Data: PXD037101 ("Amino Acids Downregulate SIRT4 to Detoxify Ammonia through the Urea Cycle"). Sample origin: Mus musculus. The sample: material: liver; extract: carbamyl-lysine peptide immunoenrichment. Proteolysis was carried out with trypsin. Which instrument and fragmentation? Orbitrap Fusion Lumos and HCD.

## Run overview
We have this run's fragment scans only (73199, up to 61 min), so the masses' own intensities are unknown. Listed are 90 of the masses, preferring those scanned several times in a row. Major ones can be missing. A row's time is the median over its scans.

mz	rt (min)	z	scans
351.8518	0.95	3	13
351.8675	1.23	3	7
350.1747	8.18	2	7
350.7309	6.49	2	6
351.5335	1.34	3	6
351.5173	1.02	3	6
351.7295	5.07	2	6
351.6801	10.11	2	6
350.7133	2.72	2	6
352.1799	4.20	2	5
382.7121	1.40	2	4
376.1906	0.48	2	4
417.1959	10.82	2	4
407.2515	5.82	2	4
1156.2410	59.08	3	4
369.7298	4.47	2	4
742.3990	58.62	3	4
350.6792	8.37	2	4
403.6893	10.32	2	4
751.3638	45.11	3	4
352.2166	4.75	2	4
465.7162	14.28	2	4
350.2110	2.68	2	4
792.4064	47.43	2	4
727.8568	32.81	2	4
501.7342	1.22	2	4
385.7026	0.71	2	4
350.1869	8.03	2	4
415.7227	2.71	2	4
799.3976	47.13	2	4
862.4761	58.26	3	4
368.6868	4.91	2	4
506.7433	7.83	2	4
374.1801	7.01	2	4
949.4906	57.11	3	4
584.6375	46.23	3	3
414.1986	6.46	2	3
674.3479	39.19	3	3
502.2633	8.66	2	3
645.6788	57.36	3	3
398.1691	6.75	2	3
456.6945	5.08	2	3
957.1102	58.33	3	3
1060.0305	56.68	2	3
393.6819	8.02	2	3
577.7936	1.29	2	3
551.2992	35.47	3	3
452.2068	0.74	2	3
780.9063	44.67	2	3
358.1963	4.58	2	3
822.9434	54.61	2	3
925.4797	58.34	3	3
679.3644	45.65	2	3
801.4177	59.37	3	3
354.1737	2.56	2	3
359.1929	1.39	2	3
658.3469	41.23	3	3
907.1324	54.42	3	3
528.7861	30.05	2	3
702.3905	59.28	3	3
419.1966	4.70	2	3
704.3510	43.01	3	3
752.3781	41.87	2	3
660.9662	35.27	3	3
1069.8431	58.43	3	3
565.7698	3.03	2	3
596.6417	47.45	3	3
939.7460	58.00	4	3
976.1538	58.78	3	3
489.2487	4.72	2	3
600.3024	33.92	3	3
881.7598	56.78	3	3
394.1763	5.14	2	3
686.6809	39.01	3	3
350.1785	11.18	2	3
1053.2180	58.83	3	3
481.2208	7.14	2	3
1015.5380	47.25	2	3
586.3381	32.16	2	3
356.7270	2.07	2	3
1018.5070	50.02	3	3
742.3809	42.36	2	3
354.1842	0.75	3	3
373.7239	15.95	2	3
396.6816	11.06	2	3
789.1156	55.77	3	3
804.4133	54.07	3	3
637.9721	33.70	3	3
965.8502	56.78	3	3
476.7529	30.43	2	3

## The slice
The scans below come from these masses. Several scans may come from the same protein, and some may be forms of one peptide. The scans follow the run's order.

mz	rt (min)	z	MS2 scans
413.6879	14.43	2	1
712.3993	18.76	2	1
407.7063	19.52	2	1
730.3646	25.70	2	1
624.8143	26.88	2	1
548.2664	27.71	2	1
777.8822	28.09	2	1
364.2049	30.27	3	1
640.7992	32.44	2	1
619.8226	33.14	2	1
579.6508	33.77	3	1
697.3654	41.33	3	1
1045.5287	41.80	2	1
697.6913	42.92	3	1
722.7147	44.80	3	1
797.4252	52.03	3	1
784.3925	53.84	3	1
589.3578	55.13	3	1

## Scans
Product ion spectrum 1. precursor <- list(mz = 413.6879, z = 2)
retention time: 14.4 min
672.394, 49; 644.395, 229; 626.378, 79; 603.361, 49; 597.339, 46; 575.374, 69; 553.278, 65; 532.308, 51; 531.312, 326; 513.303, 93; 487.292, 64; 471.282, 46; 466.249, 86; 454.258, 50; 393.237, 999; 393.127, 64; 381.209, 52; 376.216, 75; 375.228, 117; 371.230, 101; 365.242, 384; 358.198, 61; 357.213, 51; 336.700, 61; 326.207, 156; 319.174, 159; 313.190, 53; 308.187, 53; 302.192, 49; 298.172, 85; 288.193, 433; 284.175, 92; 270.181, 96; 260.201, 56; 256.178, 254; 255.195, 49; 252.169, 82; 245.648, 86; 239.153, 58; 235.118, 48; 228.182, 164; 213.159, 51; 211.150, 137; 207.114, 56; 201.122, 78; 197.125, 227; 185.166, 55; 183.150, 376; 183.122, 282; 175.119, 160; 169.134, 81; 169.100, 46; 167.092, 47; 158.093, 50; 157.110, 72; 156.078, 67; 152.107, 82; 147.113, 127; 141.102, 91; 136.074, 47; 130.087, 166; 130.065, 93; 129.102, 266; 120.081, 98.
Ion assignments:
ion	m/z
imm F	120.081
y1-H2O	157.110
y1-NH3	158.093
y1	175.119
y3	319.174
y4	466.249
y5	553.278
Top hit: EGSSFSGR (more likely than not)

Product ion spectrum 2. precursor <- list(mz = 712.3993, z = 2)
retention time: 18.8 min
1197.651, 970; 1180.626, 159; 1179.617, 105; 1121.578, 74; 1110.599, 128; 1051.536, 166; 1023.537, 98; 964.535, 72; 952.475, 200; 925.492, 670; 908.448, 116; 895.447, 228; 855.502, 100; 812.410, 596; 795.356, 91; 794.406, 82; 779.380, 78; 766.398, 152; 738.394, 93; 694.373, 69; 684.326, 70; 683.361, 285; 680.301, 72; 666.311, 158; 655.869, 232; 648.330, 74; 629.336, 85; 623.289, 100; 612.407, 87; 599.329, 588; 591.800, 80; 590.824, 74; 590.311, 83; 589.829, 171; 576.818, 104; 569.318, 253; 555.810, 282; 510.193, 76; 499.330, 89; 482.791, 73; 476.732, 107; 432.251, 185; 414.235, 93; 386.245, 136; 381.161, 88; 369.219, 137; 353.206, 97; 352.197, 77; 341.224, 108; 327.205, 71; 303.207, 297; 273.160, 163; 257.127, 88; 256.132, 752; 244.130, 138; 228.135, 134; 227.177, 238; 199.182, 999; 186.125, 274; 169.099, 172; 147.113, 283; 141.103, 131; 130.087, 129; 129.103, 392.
Ion assignments:
ion	m/z
y1-H2O	129.103
y1-NH3	130.087
y1	147.113
a2	199.182
b2	227.177
y3	303.207
internal ISK[+57.0215]	386.245
y4-H2O	414.235
y4	432.251
b4	499.330
y9++	555.810
y5	569.318
b10++	589.829
y10-H2O++	590.311
y10++	599.329
b5	612.407
y11++	655.869
y6-NH3	666.311
y6	683.361
y7-NH3	795.356
y7	812.410
b7	855.502
y8-NH3	908.448
y8	925.492
y9	1110.599
b9	1121.578
y10-H2O	1179.617
y10-NH3	1180.626
y10	1197.651
Top hit: IISK[+57.0215]IENHEGVK (highly likely)

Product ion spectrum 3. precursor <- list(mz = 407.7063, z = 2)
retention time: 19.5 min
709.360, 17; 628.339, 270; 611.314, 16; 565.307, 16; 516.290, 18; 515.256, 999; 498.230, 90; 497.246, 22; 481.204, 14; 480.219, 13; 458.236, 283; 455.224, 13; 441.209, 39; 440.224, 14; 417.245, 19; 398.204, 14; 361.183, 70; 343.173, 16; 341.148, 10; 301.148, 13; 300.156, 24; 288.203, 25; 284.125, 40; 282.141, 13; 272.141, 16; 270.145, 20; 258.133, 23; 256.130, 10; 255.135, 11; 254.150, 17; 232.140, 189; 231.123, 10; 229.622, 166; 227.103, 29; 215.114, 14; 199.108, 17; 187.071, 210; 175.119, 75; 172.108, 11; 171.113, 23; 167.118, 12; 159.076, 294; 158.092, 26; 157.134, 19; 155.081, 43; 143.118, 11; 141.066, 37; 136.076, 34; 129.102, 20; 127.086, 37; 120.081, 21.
Ion assignments:
ion	m/z
internal GP-CO	127.086
internal LG-CO	143.118
internal GP	155.081
y1-NH3	158.092
a2	159.076
internal LG	171.113
y1	175.119
b2	187.071
internal PE-CO	199.108
y2-NH3	215.114
internal PE	227.103
y4++	229.622
y2	232.140
y5++	258.133
internal GPE	284.125
b3	300.156
internal GPEG	341.148
y3-H2O	343.173
y3	361.183
y4-H2O	440.224
y4-NH3	441.209
y4	458.236
y5-H2O	497.246
y5-NH3	498.230
y5	515.256
y6-NH3	611.314
y6	628.339
Top hit: DALGPEGR (almost certain)

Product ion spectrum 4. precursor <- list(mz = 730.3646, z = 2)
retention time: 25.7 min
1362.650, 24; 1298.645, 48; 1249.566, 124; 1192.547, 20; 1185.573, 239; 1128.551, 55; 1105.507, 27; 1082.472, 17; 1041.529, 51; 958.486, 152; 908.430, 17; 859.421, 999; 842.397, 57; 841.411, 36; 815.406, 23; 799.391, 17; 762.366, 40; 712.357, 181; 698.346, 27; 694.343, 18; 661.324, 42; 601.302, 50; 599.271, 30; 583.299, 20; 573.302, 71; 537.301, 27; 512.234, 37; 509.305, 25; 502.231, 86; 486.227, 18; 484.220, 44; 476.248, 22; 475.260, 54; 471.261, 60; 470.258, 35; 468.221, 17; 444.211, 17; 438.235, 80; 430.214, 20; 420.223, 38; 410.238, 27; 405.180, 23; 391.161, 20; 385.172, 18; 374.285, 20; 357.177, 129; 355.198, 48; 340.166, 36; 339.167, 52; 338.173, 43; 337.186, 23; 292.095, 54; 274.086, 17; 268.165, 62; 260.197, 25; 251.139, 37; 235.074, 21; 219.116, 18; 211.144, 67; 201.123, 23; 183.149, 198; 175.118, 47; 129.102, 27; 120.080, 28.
Ion assignments:
ion	m/z
y1	175.118
a2	183.149
b2	211.144
internal SM[+15.9949]	235.074
b3	268.165
internal GSM[+15.9949]	292.095
b4-H2O	337.186
b4	355.198
internal GSM[+15.9949]V	391.161
internal LGSM[+15.9949]	405.180
y8++	430.214
b5-CH4SO	438.235
y4	475.260
b5-H2O	484.220
b5	502.231
b6-CH4SO	537.301
a6	573.302
b6-H2O	583.299
b6	601.302
y6	661.324
b7	698.346
y7	762.366
b8	799.391
y8-H2O	841.411
y8-NH3	842.397
y8	859.421
y9	958.486
y10-CH4SO	1041.529
y10	1105.507
y11-CH4SO	1128.551
y12-CH4SO	1185.573
y11	1192.547
y12	1249.566
y13	1362.650
Top hit: PLGSM[+15.9949]VPTGETQAR (almost certain)

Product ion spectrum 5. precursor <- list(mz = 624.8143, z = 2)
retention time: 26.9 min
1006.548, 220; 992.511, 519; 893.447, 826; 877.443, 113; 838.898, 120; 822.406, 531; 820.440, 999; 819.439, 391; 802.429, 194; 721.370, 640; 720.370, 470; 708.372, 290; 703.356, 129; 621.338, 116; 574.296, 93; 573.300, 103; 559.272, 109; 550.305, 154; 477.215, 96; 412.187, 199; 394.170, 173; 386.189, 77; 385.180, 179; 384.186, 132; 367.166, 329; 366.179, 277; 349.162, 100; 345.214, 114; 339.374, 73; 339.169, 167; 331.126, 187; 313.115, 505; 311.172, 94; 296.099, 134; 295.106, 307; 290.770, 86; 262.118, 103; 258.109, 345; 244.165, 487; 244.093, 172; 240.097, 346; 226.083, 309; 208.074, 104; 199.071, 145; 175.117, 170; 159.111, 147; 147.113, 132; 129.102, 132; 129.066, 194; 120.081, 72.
Ion assignments:
ion	m/z
imm F	120.081
y1-H2O	129.102
y1	147.113
b2-H2O	226.083
b2	244.093
y2	244.165
b3-H2O	313.115
b3	331.126
y3	345.214
b4-H2O	412.187
y5	573.300
y6	720.370
y7	819.439
Top hit: ENSVVFNNTPK (almost certain)

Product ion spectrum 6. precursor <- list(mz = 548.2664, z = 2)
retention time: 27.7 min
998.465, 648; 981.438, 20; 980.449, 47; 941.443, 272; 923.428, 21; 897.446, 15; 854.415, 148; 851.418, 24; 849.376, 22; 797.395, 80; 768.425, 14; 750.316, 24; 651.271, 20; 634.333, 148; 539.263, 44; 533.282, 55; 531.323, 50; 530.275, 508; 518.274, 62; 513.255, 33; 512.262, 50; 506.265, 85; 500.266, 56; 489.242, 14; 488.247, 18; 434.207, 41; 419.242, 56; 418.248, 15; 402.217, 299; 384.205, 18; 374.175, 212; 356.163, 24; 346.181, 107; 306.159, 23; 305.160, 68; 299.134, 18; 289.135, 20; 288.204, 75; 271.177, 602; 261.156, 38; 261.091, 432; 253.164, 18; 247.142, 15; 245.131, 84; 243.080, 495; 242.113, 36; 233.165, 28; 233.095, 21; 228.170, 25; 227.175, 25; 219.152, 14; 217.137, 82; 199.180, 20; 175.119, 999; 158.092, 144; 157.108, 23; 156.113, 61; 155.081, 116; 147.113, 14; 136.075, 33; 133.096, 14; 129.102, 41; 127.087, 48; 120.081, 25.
Ion assignments:
ion	m/z
a2	127.087
imm Y	136.075
b2	155.081
y1-H2O	157.108
y1-NH3	158.092
y1	175.119
internal IM-CO	217.137
b3	242.113
internal IM	245.131
y2-NH3	289.135
b4	299.134
y2	306.159
y3-NH3	402.217
y3	419.242
y4	533.282
precursor-H2O++	539.263
y5	634.333
y6	797.395
y7	854.415
y8-H2O	923.428
y8	941.443
y9-H2O	980.449
y9-NH3	981.438
y9	998.465
Top hit: PGSGYTNIMR (almost certain)

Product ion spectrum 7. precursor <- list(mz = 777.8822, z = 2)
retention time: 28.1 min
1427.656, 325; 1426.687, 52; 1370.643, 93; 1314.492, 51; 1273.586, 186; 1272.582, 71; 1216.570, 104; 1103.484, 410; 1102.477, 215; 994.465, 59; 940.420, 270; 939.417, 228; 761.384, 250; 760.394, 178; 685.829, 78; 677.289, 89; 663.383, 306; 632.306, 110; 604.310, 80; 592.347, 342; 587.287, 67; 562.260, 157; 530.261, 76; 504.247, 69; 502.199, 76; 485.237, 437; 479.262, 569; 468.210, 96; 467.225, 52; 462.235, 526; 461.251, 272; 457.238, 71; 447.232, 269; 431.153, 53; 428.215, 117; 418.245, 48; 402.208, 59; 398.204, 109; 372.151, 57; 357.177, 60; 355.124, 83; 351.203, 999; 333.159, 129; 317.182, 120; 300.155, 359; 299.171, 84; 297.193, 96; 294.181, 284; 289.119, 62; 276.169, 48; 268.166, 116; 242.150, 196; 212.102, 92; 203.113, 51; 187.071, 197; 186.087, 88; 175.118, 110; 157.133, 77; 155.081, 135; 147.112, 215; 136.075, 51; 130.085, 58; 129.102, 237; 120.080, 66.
Ion assignments:
ion	m/z
imm Y	136.075
y1	175.118
y2	276.169
y4	447.232
y5	562.260
y6	677.289
b7-H2O	761.384
y8	939.417
y8 isotope	940.420
y9	1102.477
y11	1272.582
y13	1426.687
Top hit: KGPGLYYVDDNGTR (highly likely)

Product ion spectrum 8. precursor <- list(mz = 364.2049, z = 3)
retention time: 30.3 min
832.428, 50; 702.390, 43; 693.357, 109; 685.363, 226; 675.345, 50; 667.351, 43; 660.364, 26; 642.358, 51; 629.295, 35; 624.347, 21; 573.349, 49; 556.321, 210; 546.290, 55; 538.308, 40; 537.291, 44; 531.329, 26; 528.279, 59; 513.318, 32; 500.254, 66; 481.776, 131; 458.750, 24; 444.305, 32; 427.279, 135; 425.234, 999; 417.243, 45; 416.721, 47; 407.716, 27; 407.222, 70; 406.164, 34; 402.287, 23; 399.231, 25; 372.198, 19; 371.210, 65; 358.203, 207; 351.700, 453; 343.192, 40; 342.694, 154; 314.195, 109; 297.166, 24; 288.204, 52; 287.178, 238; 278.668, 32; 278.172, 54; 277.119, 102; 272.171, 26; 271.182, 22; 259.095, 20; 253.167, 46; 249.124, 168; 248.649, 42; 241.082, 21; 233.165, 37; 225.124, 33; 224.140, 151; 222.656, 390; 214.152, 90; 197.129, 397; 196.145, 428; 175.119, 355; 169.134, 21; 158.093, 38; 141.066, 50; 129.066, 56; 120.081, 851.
Ion assignments:
ion	m/z
imm F	120.081
y1-NH3	158.093
y1	175.119
y3++	222.656
b2-H2O	224.140
b2-NH3	225.124
internal EE-H2O	241.082
internal FE-CO	249.124
internal EE	259.095
internal FE	277.119
y4-H2O++	278.172
y4-NH3++	278.668
y4++	287.178
y2-NH3	314.195
y5-H2O++	342.694
y5++	351.700
precursor-H2O+++	358.203
b3-H2O	371.210
internal FEE	406.164
y6-NH3++	416.721
y6++	425.234
y3-NH3	427.279
y3	444.305
b7++	458.750
y7++	481.776
b4-H2O	500.254
internal EELR	528.279
y4-NH3	556.321
y4	573.349
b5-H2O	629.295
y5-NH3	685.363
y5	702.390
y6-NH3	832.428
Top hit: QLFEELRR (almost certain)

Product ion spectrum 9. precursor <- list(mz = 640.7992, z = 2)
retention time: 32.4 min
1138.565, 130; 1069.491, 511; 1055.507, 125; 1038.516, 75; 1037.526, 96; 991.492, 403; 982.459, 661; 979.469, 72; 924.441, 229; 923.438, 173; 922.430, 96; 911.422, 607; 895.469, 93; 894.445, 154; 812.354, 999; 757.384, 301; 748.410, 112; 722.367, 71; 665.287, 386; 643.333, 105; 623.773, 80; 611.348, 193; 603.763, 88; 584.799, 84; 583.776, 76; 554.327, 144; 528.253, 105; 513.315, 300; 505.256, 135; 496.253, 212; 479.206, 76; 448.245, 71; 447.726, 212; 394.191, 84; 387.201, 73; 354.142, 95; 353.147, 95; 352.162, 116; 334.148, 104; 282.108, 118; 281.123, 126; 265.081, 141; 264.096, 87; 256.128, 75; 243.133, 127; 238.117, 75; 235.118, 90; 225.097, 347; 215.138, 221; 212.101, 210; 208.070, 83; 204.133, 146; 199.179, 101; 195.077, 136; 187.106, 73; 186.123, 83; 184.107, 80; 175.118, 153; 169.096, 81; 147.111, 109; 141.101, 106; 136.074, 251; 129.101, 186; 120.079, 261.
Ion assignments:
ion	m/z
imm F	120.079
y1	175.118
a2	184.107
b2-NH3	195.077
b2	212.101
internal PSA-H2O	238.117
internal PSA	256.128
b3-H2O	281.123
b3-NH3	282.108
b4-H2O	352.162
b4-NH3	353.147
y4	505.256
y10++	583.776
y5	665.287
y6	812.354
y7	911.422
y8	982.459
y9	1069.491
Top hit: NPSAVFC[+57.0215]C[+57.0215]VAR (almost certain)

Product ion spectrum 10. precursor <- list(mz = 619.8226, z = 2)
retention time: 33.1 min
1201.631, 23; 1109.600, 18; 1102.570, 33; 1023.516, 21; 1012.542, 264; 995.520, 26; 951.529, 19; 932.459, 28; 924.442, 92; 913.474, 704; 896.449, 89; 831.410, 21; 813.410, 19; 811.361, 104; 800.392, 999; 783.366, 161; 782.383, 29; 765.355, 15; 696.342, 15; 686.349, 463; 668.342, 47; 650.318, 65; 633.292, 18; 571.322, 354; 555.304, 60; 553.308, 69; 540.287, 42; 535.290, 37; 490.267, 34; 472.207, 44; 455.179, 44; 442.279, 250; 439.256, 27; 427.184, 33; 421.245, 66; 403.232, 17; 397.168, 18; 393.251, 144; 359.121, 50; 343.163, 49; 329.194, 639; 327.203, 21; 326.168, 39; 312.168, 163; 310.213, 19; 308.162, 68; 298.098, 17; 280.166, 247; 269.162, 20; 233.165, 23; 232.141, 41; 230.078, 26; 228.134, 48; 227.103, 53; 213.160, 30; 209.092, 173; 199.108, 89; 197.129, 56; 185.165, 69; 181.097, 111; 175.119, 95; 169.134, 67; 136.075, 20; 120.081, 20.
Ion assignments:
ion	m/z
internal PV-CO	169.134
y1	175.119
internal VL-CO	185.165
internal PV	197.129
a2	199.108
b2-H2O	209.092
internal VL	213.160
b2	227.103
internal LN	228.134
internal ND	230.078
y2	232.141
b3-H2O	308.162
internal PVL	310.213
y3-NH3	312.168
b3	326.168
internal VLN	327.203
y3	329.194
internal LND	343.163
internal NDE	359.121
b4-H2O	421.245
b4	439.256
y4	442.279
internal LNDE	472.207
b5-H2O	535.290
y10++	555.304
y5	571.322
b6-H2O	650.318
y6-H2O	668.342
y6	686.349
y7-H2O	782.383
y7-NH3	783.366
y7	800.392
y8-NH3	896.449
y8	913.474
y9-NH3	995.520
y9	1012.542
y10	1109.600
Top hit: EPVLNDELPGR (almost certain)

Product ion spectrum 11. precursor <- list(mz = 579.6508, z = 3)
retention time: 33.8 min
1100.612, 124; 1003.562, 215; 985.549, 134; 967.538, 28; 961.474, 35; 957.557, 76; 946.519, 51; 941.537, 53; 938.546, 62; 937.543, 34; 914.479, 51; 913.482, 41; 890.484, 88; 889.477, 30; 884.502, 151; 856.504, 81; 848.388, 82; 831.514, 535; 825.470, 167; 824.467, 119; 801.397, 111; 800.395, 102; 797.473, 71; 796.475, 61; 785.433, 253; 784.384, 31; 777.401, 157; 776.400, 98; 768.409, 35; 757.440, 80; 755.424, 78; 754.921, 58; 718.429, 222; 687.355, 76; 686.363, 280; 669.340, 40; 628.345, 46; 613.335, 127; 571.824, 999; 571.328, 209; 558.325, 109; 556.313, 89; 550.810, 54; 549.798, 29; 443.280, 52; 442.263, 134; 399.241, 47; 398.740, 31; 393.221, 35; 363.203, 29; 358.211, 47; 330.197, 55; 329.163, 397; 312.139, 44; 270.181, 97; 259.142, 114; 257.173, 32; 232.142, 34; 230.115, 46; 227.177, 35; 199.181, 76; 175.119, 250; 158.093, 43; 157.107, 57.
Relative to scan 10, the neutral mass is about 498.30 Da heavier. Recurring here: scan 10's y1, y2, y5, y7 and y8. Moved by the same mass: that scan's b3 to 824.467 (b7 here).
Ion assignments:
ion	m/z
y1-NH3	158.093
y1	175.119
b2	230.115
y2	232.142
b6++	363.203
y5	571.328
b5	628.345
a7	796.475
y7	800.395
b7	824.467
y8	913.482
Top hit: TQLREPVLNDELPGR (highly likely)
Likely also present: RGDLPFVVTR/2 at m/z 580.33, with b6 686.363, y6 718.429, b7 785.433, y7 831.514, b8 884.502, b9 985.549, y9 1003.562

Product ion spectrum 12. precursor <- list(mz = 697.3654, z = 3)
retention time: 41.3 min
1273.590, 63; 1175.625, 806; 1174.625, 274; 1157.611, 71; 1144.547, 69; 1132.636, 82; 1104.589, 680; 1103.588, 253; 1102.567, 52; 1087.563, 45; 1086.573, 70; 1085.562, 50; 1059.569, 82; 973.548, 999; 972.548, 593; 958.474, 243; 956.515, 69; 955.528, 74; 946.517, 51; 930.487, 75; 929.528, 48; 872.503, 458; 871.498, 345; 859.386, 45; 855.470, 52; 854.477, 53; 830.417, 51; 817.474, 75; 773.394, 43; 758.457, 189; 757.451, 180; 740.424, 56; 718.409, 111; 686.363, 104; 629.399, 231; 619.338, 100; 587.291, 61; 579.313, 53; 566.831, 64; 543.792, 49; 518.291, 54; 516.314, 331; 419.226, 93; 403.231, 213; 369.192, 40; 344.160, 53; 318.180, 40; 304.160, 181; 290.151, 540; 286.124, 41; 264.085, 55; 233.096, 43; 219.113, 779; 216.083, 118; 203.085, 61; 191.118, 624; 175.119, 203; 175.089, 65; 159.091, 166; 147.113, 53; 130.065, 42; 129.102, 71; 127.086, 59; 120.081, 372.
Ion assignments:
ion	m/z
imm F	120.081
y1-H2O	129.102
y1	147.113
imm W	159.091
y3	318.180
b3	369.192
y4	419.226
y5	518.291
b5	587.291
y6	619.338
b6	686.363
y7	718.409
b7	773.394
y8	817.474
b8	830.417
y9	946.517
b9	958.474
b10	1144.547
b11	1273.590
Top hit: RPDFAVSGQWEVVTVTNGK (highly likely)
Likely also present: AFAMTNQILVER/2 at m/z 696.87, with y1 175.119, b2 219.113, b3 290.151, y2 304.160, y3 403.231, y4 516.314, y5 629.399, y6 757.451, y7 871.498, y8 972.548, y9 1103.588, y10 1174.625

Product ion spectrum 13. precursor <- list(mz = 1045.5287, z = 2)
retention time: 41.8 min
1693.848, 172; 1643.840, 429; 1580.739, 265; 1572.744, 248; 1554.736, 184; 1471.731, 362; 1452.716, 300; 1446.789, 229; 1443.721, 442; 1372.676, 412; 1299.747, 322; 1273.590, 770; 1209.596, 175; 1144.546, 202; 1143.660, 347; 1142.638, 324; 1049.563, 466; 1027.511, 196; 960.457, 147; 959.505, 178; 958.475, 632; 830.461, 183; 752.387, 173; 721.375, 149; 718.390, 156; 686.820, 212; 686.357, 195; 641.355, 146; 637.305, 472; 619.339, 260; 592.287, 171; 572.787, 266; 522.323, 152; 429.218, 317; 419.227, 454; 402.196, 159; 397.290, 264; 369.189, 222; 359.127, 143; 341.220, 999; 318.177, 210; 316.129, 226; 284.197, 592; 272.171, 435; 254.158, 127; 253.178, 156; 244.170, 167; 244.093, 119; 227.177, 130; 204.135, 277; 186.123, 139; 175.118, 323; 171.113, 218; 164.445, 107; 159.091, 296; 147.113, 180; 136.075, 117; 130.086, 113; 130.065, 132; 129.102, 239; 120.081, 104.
The same neutral mass as scan 12, in a different charge state and at about the same time. Shared peaks include that scan's b6, b9, b10, b11, y1, y3, y4 and y6.
Ion assignments:
ion	m/z
imm F	120.081
y1-H2O	129.102
y1-NH3	130.086
y1	147.113
imm W	159.091
y2-H2O	186.123
y2	204.135
b2	254.158
y3	318.177
b3	369.189
y4-NH3	402.196
y4	419.227
b10++	572.787
y6	619.339
b11++	637.305
b6	686.357
y14++	752.387
b9	958.475
b10	1144.546
b11	1273.590
b12	1372.676
b13	1471.731
Top hit: RPDFAVSGQWEVVTVTNGK (highly likely)

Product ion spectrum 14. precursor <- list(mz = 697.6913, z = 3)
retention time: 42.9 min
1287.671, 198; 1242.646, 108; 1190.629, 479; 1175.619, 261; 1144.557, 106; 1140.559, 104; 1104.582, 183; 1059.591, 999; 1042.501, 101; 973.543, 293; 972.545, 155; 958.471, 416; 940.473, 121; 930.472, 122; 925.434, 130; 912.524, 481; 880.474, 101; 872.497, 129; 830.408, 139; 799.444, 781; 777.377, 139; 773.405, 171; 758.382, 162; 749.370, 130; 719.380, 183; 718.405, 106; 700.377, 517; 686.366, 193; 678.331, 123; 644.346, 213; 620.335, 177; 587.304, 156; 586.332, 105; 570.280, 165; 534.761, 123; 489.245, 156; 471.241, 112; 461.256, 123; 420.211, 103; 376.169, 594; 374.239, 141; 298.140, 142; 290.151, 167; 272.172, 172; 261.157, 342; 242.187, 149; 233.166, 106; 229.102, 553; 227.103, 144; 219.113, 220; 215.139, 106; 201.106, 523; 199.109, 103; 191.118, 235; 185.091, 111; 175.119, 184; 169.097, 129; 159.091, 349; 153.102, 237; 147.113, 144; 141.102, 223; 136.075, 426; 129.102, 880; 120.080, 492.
Relative to scan 12, the neutral mass is about 0.98 Da heavier. The peaks in common include that scan's b5, b6, b7, b8, b9, b10 and y1. Moved by the same mass: that scan's y4 to 420.211, y7 to 719.380.
Ion assignments:
ion	m/z
imm F	120.080
y1-H2O	129.102
y1	147.113
imm W	159.091
y4	420.211
b5	587.304
y6	620.335
b12-NH3++	678.331
b6	686.366
y7	719.380
b7	773.405
b8	830.408
y9-NH3	930.472
b9-H2O	940.473
b9	958.471
b10	1144.557
Top hit: RPDFAVSGQWEVVTVTN[+0.9840]GK (more likely than not)

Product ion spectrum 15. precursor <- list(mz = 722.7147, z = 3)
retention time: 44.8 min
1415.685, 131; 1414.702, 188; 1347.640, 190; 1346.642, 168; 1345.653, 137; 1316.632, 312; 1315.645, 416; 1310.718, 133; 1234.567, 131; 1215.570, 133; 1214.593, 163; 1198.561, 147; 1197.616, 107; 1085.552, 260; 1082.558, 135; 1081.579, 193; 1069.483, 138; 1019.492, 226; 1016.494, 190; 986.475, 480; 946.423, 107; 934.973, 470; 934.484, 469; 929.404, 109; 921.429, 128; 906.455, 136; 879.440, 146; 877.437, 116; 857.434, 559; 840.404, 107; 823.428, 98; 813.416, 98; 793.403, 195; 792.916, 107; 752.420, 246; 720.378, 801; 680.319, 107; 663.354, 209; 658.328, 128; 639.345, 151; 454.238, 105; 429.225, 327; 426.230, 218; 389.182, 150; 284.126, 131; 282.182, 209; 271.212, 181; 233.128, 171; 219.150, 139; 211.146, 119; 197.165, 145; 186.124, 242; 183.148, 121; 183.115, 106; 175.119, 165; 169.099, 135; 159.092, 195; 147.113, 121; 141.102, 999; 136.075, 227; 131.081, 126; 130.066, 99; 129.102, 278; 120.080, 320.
Ion assignments:
ion	m/z
imm F	120.080
b2-H2O++	141.102
y1	175.119
a2	271.212
b2-NH3	282.182
internal GPE	284.126
y8++	429.225
b6	639.345
y12++	658.328
y6	663.354
y7	720.378
b7	752.420
y15++	792.916
y8-NH3	840.404
y8	857.434
y18++	934.484
y9	986.475
b10	1081.579
y10	1085.552
y11	1214.593
y12	1315.645
y13	1414.702
Top hit: K[+57.0215]IGPEGLVTEVEHGGFLGNR (about even) / [+57.0215]-KIGPEGLVTEVEHGGFLGNR (less likely)

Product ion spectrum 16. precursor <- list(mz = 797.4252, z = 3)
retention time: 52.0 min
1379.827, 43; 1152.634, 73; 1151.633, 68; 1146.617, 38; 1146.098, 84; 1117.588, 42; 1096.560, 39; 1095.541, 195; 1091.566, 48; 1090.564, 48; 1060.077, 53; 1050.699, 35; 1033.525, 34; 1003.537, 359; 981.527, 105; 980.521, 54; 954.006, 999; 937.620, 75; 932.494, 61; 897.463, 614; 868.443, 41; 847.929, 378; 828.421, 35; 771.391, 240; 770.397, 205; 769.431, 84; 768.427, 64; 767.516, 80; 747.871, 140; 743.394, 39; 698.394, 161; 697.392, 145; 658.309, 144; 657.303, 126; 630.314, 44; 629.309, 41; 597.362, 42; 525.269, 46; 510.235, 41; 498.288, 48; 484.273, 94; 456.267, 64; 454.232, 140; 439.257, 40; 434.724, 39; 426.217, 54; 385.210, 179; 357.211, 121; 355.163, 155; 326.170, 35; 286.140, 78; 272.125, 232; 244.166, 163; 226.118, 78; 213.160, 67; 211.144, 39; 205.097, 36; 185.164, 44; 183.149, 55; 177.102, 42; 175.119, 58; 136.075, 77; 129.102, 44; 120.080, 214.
Ion assignments:
ion	m/z
a2	129.102
imm Y	136.075
y1	175.119
internal LV-CO	185.164
internal LV	213.160
b3	272.125
internal GDL	286.140
b4	385.210
b5	484.273
b6	597.362
y13++	747.871
y15++	847.929
y16++	897.463
y17++	954.006
y18++	1003.537
y19++	1060.077
y10	1095.541
y20++	1117.588
y21++	1146.098
Top hit: VGDLVIVVTGWRPGSGYTNIMR (highly likely)
Likely also present: LSDGHFIPILGFGTYAPQEVPK/3 at m/z 796.09, with y2 244.166, b5 510.235, b6 657.303, y6 697.392, y7 768.427, b9 980.521

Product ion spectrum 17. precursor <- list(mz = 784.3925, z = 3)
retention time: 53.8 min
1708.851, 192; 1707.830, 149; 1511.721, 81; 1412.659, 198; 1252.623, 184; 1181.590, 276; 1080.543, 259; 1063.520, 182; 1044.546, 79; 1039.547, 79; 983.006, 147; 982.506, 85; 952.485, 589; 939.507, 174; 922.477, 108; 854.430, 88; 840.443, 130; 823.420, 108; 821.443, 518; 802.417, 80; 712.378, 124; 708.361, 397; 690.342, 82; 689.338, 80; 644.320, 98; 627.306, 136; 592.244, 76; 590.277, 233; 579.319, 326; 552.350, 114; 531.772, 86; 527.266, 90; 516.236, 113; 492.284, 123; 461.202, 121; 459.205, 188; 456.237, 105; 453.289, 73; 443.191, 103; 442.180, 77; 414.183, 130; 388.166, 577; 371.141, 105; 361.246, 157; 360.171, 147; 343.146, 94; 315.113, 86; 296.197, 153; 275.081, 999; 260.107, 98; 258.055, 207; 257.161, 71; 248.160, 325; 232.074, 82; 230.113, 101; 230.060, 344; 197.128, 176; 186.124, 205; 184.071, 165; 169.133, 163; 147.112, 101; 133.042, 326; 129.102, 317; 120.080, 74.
Ion assignments:
ion	m/z
y1-H2O	129.102
a1	133.042
y1	147.112
internal PV-CO	169.133
internal GK	186.124
internal PV	197.128
internal TQ	230.113
internal C[+57.0215]A	232.074
y2	248.160
internal AGK	257.161
b2-NH3	258.055
internal VC[+57.0215]	260.107
b2	275.081
internal PVV	296.197
a3	360.171
y3	361.246
b3-NH3	371.141
b3	388.166
b4-NH3	442.180
b4	459.205
y4	492.284
internal PVVC[+57.0215]A	527.266
y9-H2O++	531.772
y5	579.319
b12-H2O++	627.306
b6	644.320
y6-H2O	690.342
y6	708.361
y7	821.443
b8-NH3	823.420
b8	840.443
y15++	854.430
b9-NH3	922.477
b9	939.507
y8	952.485
y18++	982.506
y18++ isotope	983.006
y9-NH3	1063.520
y9	1080.543
y10	1181.590
y11	1252.623
y12	1412.659
y13	1511.721
y15	1707.830
Top hit: C[+57.0215]NLAGKPVVC[+57.0215]ATQMLESMITK (almost certain)

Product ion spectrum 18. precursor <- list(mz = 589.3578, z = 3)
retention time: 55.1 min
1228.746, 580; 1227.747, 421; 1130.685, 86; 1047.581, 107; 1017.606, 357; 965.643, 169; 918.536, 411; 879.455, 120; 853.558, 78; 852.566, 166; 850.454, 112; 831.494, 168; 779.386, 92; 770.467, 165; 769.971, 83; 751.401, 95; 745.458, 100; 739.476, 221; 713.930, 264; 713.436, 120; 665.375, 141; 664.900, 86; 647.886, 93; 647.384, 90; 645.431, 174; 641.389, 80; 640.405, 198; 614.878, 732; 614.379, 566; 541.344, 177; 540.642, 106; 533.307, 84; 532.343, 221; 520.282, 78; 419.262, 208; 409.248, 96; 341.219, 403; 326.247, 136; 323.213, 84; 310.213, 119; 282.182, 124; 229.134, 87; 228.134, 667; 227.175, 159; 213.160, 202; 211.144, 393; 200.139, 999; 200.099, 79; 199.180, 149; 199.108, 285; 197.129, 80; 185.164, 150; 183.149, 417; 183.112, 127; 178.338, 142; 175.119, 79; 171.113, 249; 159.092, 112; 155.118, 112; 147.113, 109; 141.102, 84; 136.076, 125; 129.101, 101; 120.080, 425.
Ion assignments:
ion	m/z
y1-H2O	129.101
y1	147.113
imm W	159.092
a2	200.139
b2	228.134
internal PIV	310.213
y5++	323.213
b3	341.219
y3	419.262
y4	532.343
y10++	614.379
y10++ isotope	614.878
y5	645.431
y11++	664.900
y12++	713.436
y13++	769.971
y6	831.494
y7	918.536
y8	1017.606
y9	1130.685
y10	1227.747
y10 isotope	1228.746
Top hit: NLLPTPIVSWLISK[+57.0215]K (more likely than not)

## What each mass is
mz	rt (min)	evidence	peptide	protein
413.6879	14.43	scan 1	EGSSFSGR (uncertain)	Apmap, if the peptide is right
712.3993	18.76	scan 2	IISK[+57.0215]IENHEGVK	Pklr
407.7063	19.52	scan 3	DALGPEGR	Pklr
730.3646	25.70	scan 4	PLGSM[+15.9949]VPTGETQAR	Fmo1
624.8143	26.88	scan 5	ENSVVFNNTPK	Fmo1
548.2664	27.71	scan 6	PGSGYTNIMR	Pklr
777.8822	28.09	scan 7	KGPGLYYVDDNGTR	Psmb8
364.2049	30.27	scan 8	QLFEELRR	Pklr (or a close relative)
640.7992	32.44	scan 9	NPSAVFC[+57.0215]C[+57.0215]VAR	Ggct
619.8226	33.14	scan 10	EPVLNDELPGR	Fmo1
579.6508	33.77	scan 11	TQLREPVLNDELPGR	Fmo1
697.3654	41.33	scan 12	RPDFAVSGQWEVVTVTNGK	Fmo1
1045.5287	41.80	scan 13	RPDFAVSGQWEVVTVTNGK	Fmo1
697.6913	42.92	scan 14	RPDFAVSGQWEVVTVTN[+0.9840]GK (uncertain)	Fmo1, if the peptide is right
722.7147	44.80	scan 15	K[+57.0215]IGPEGLVTEVEHGGFLGNR (site uncertain)	Pklr
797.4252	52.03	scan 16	VGDLVIVVTGWRPGSGYTNIMR	Pklr
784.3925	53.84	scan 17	C[+57.0215]NLAGKPVVC[+57.0215]ATQMLESMITK	Pklr
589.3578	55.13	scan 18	NLLPTPIVSWLISK[+57.0215]K (uncertain)	Fmo1, if the peptide is right

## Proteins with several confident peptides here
- Scans 2, 3, 6, 8, 15, 16 and 17: 7 peptides of Pyruvate kinase PKLR (Pklr, P53657). These scans cover residues 230-249, 299-306, 310-321, 360-380, 436-443 and 548-569 of its 574 residues. 1 of the peptides could also come from a close relative.
- Scans 4, 5, 10, 11, 12 and 13: 5 peptides of Flavin-containing monooxygenase 1 (Fmo1, P50285). These scans cover residues 116-134, 277-291, 308-318 and 374-387 of its 532 residues. Scans 14 and 18 may belong here too.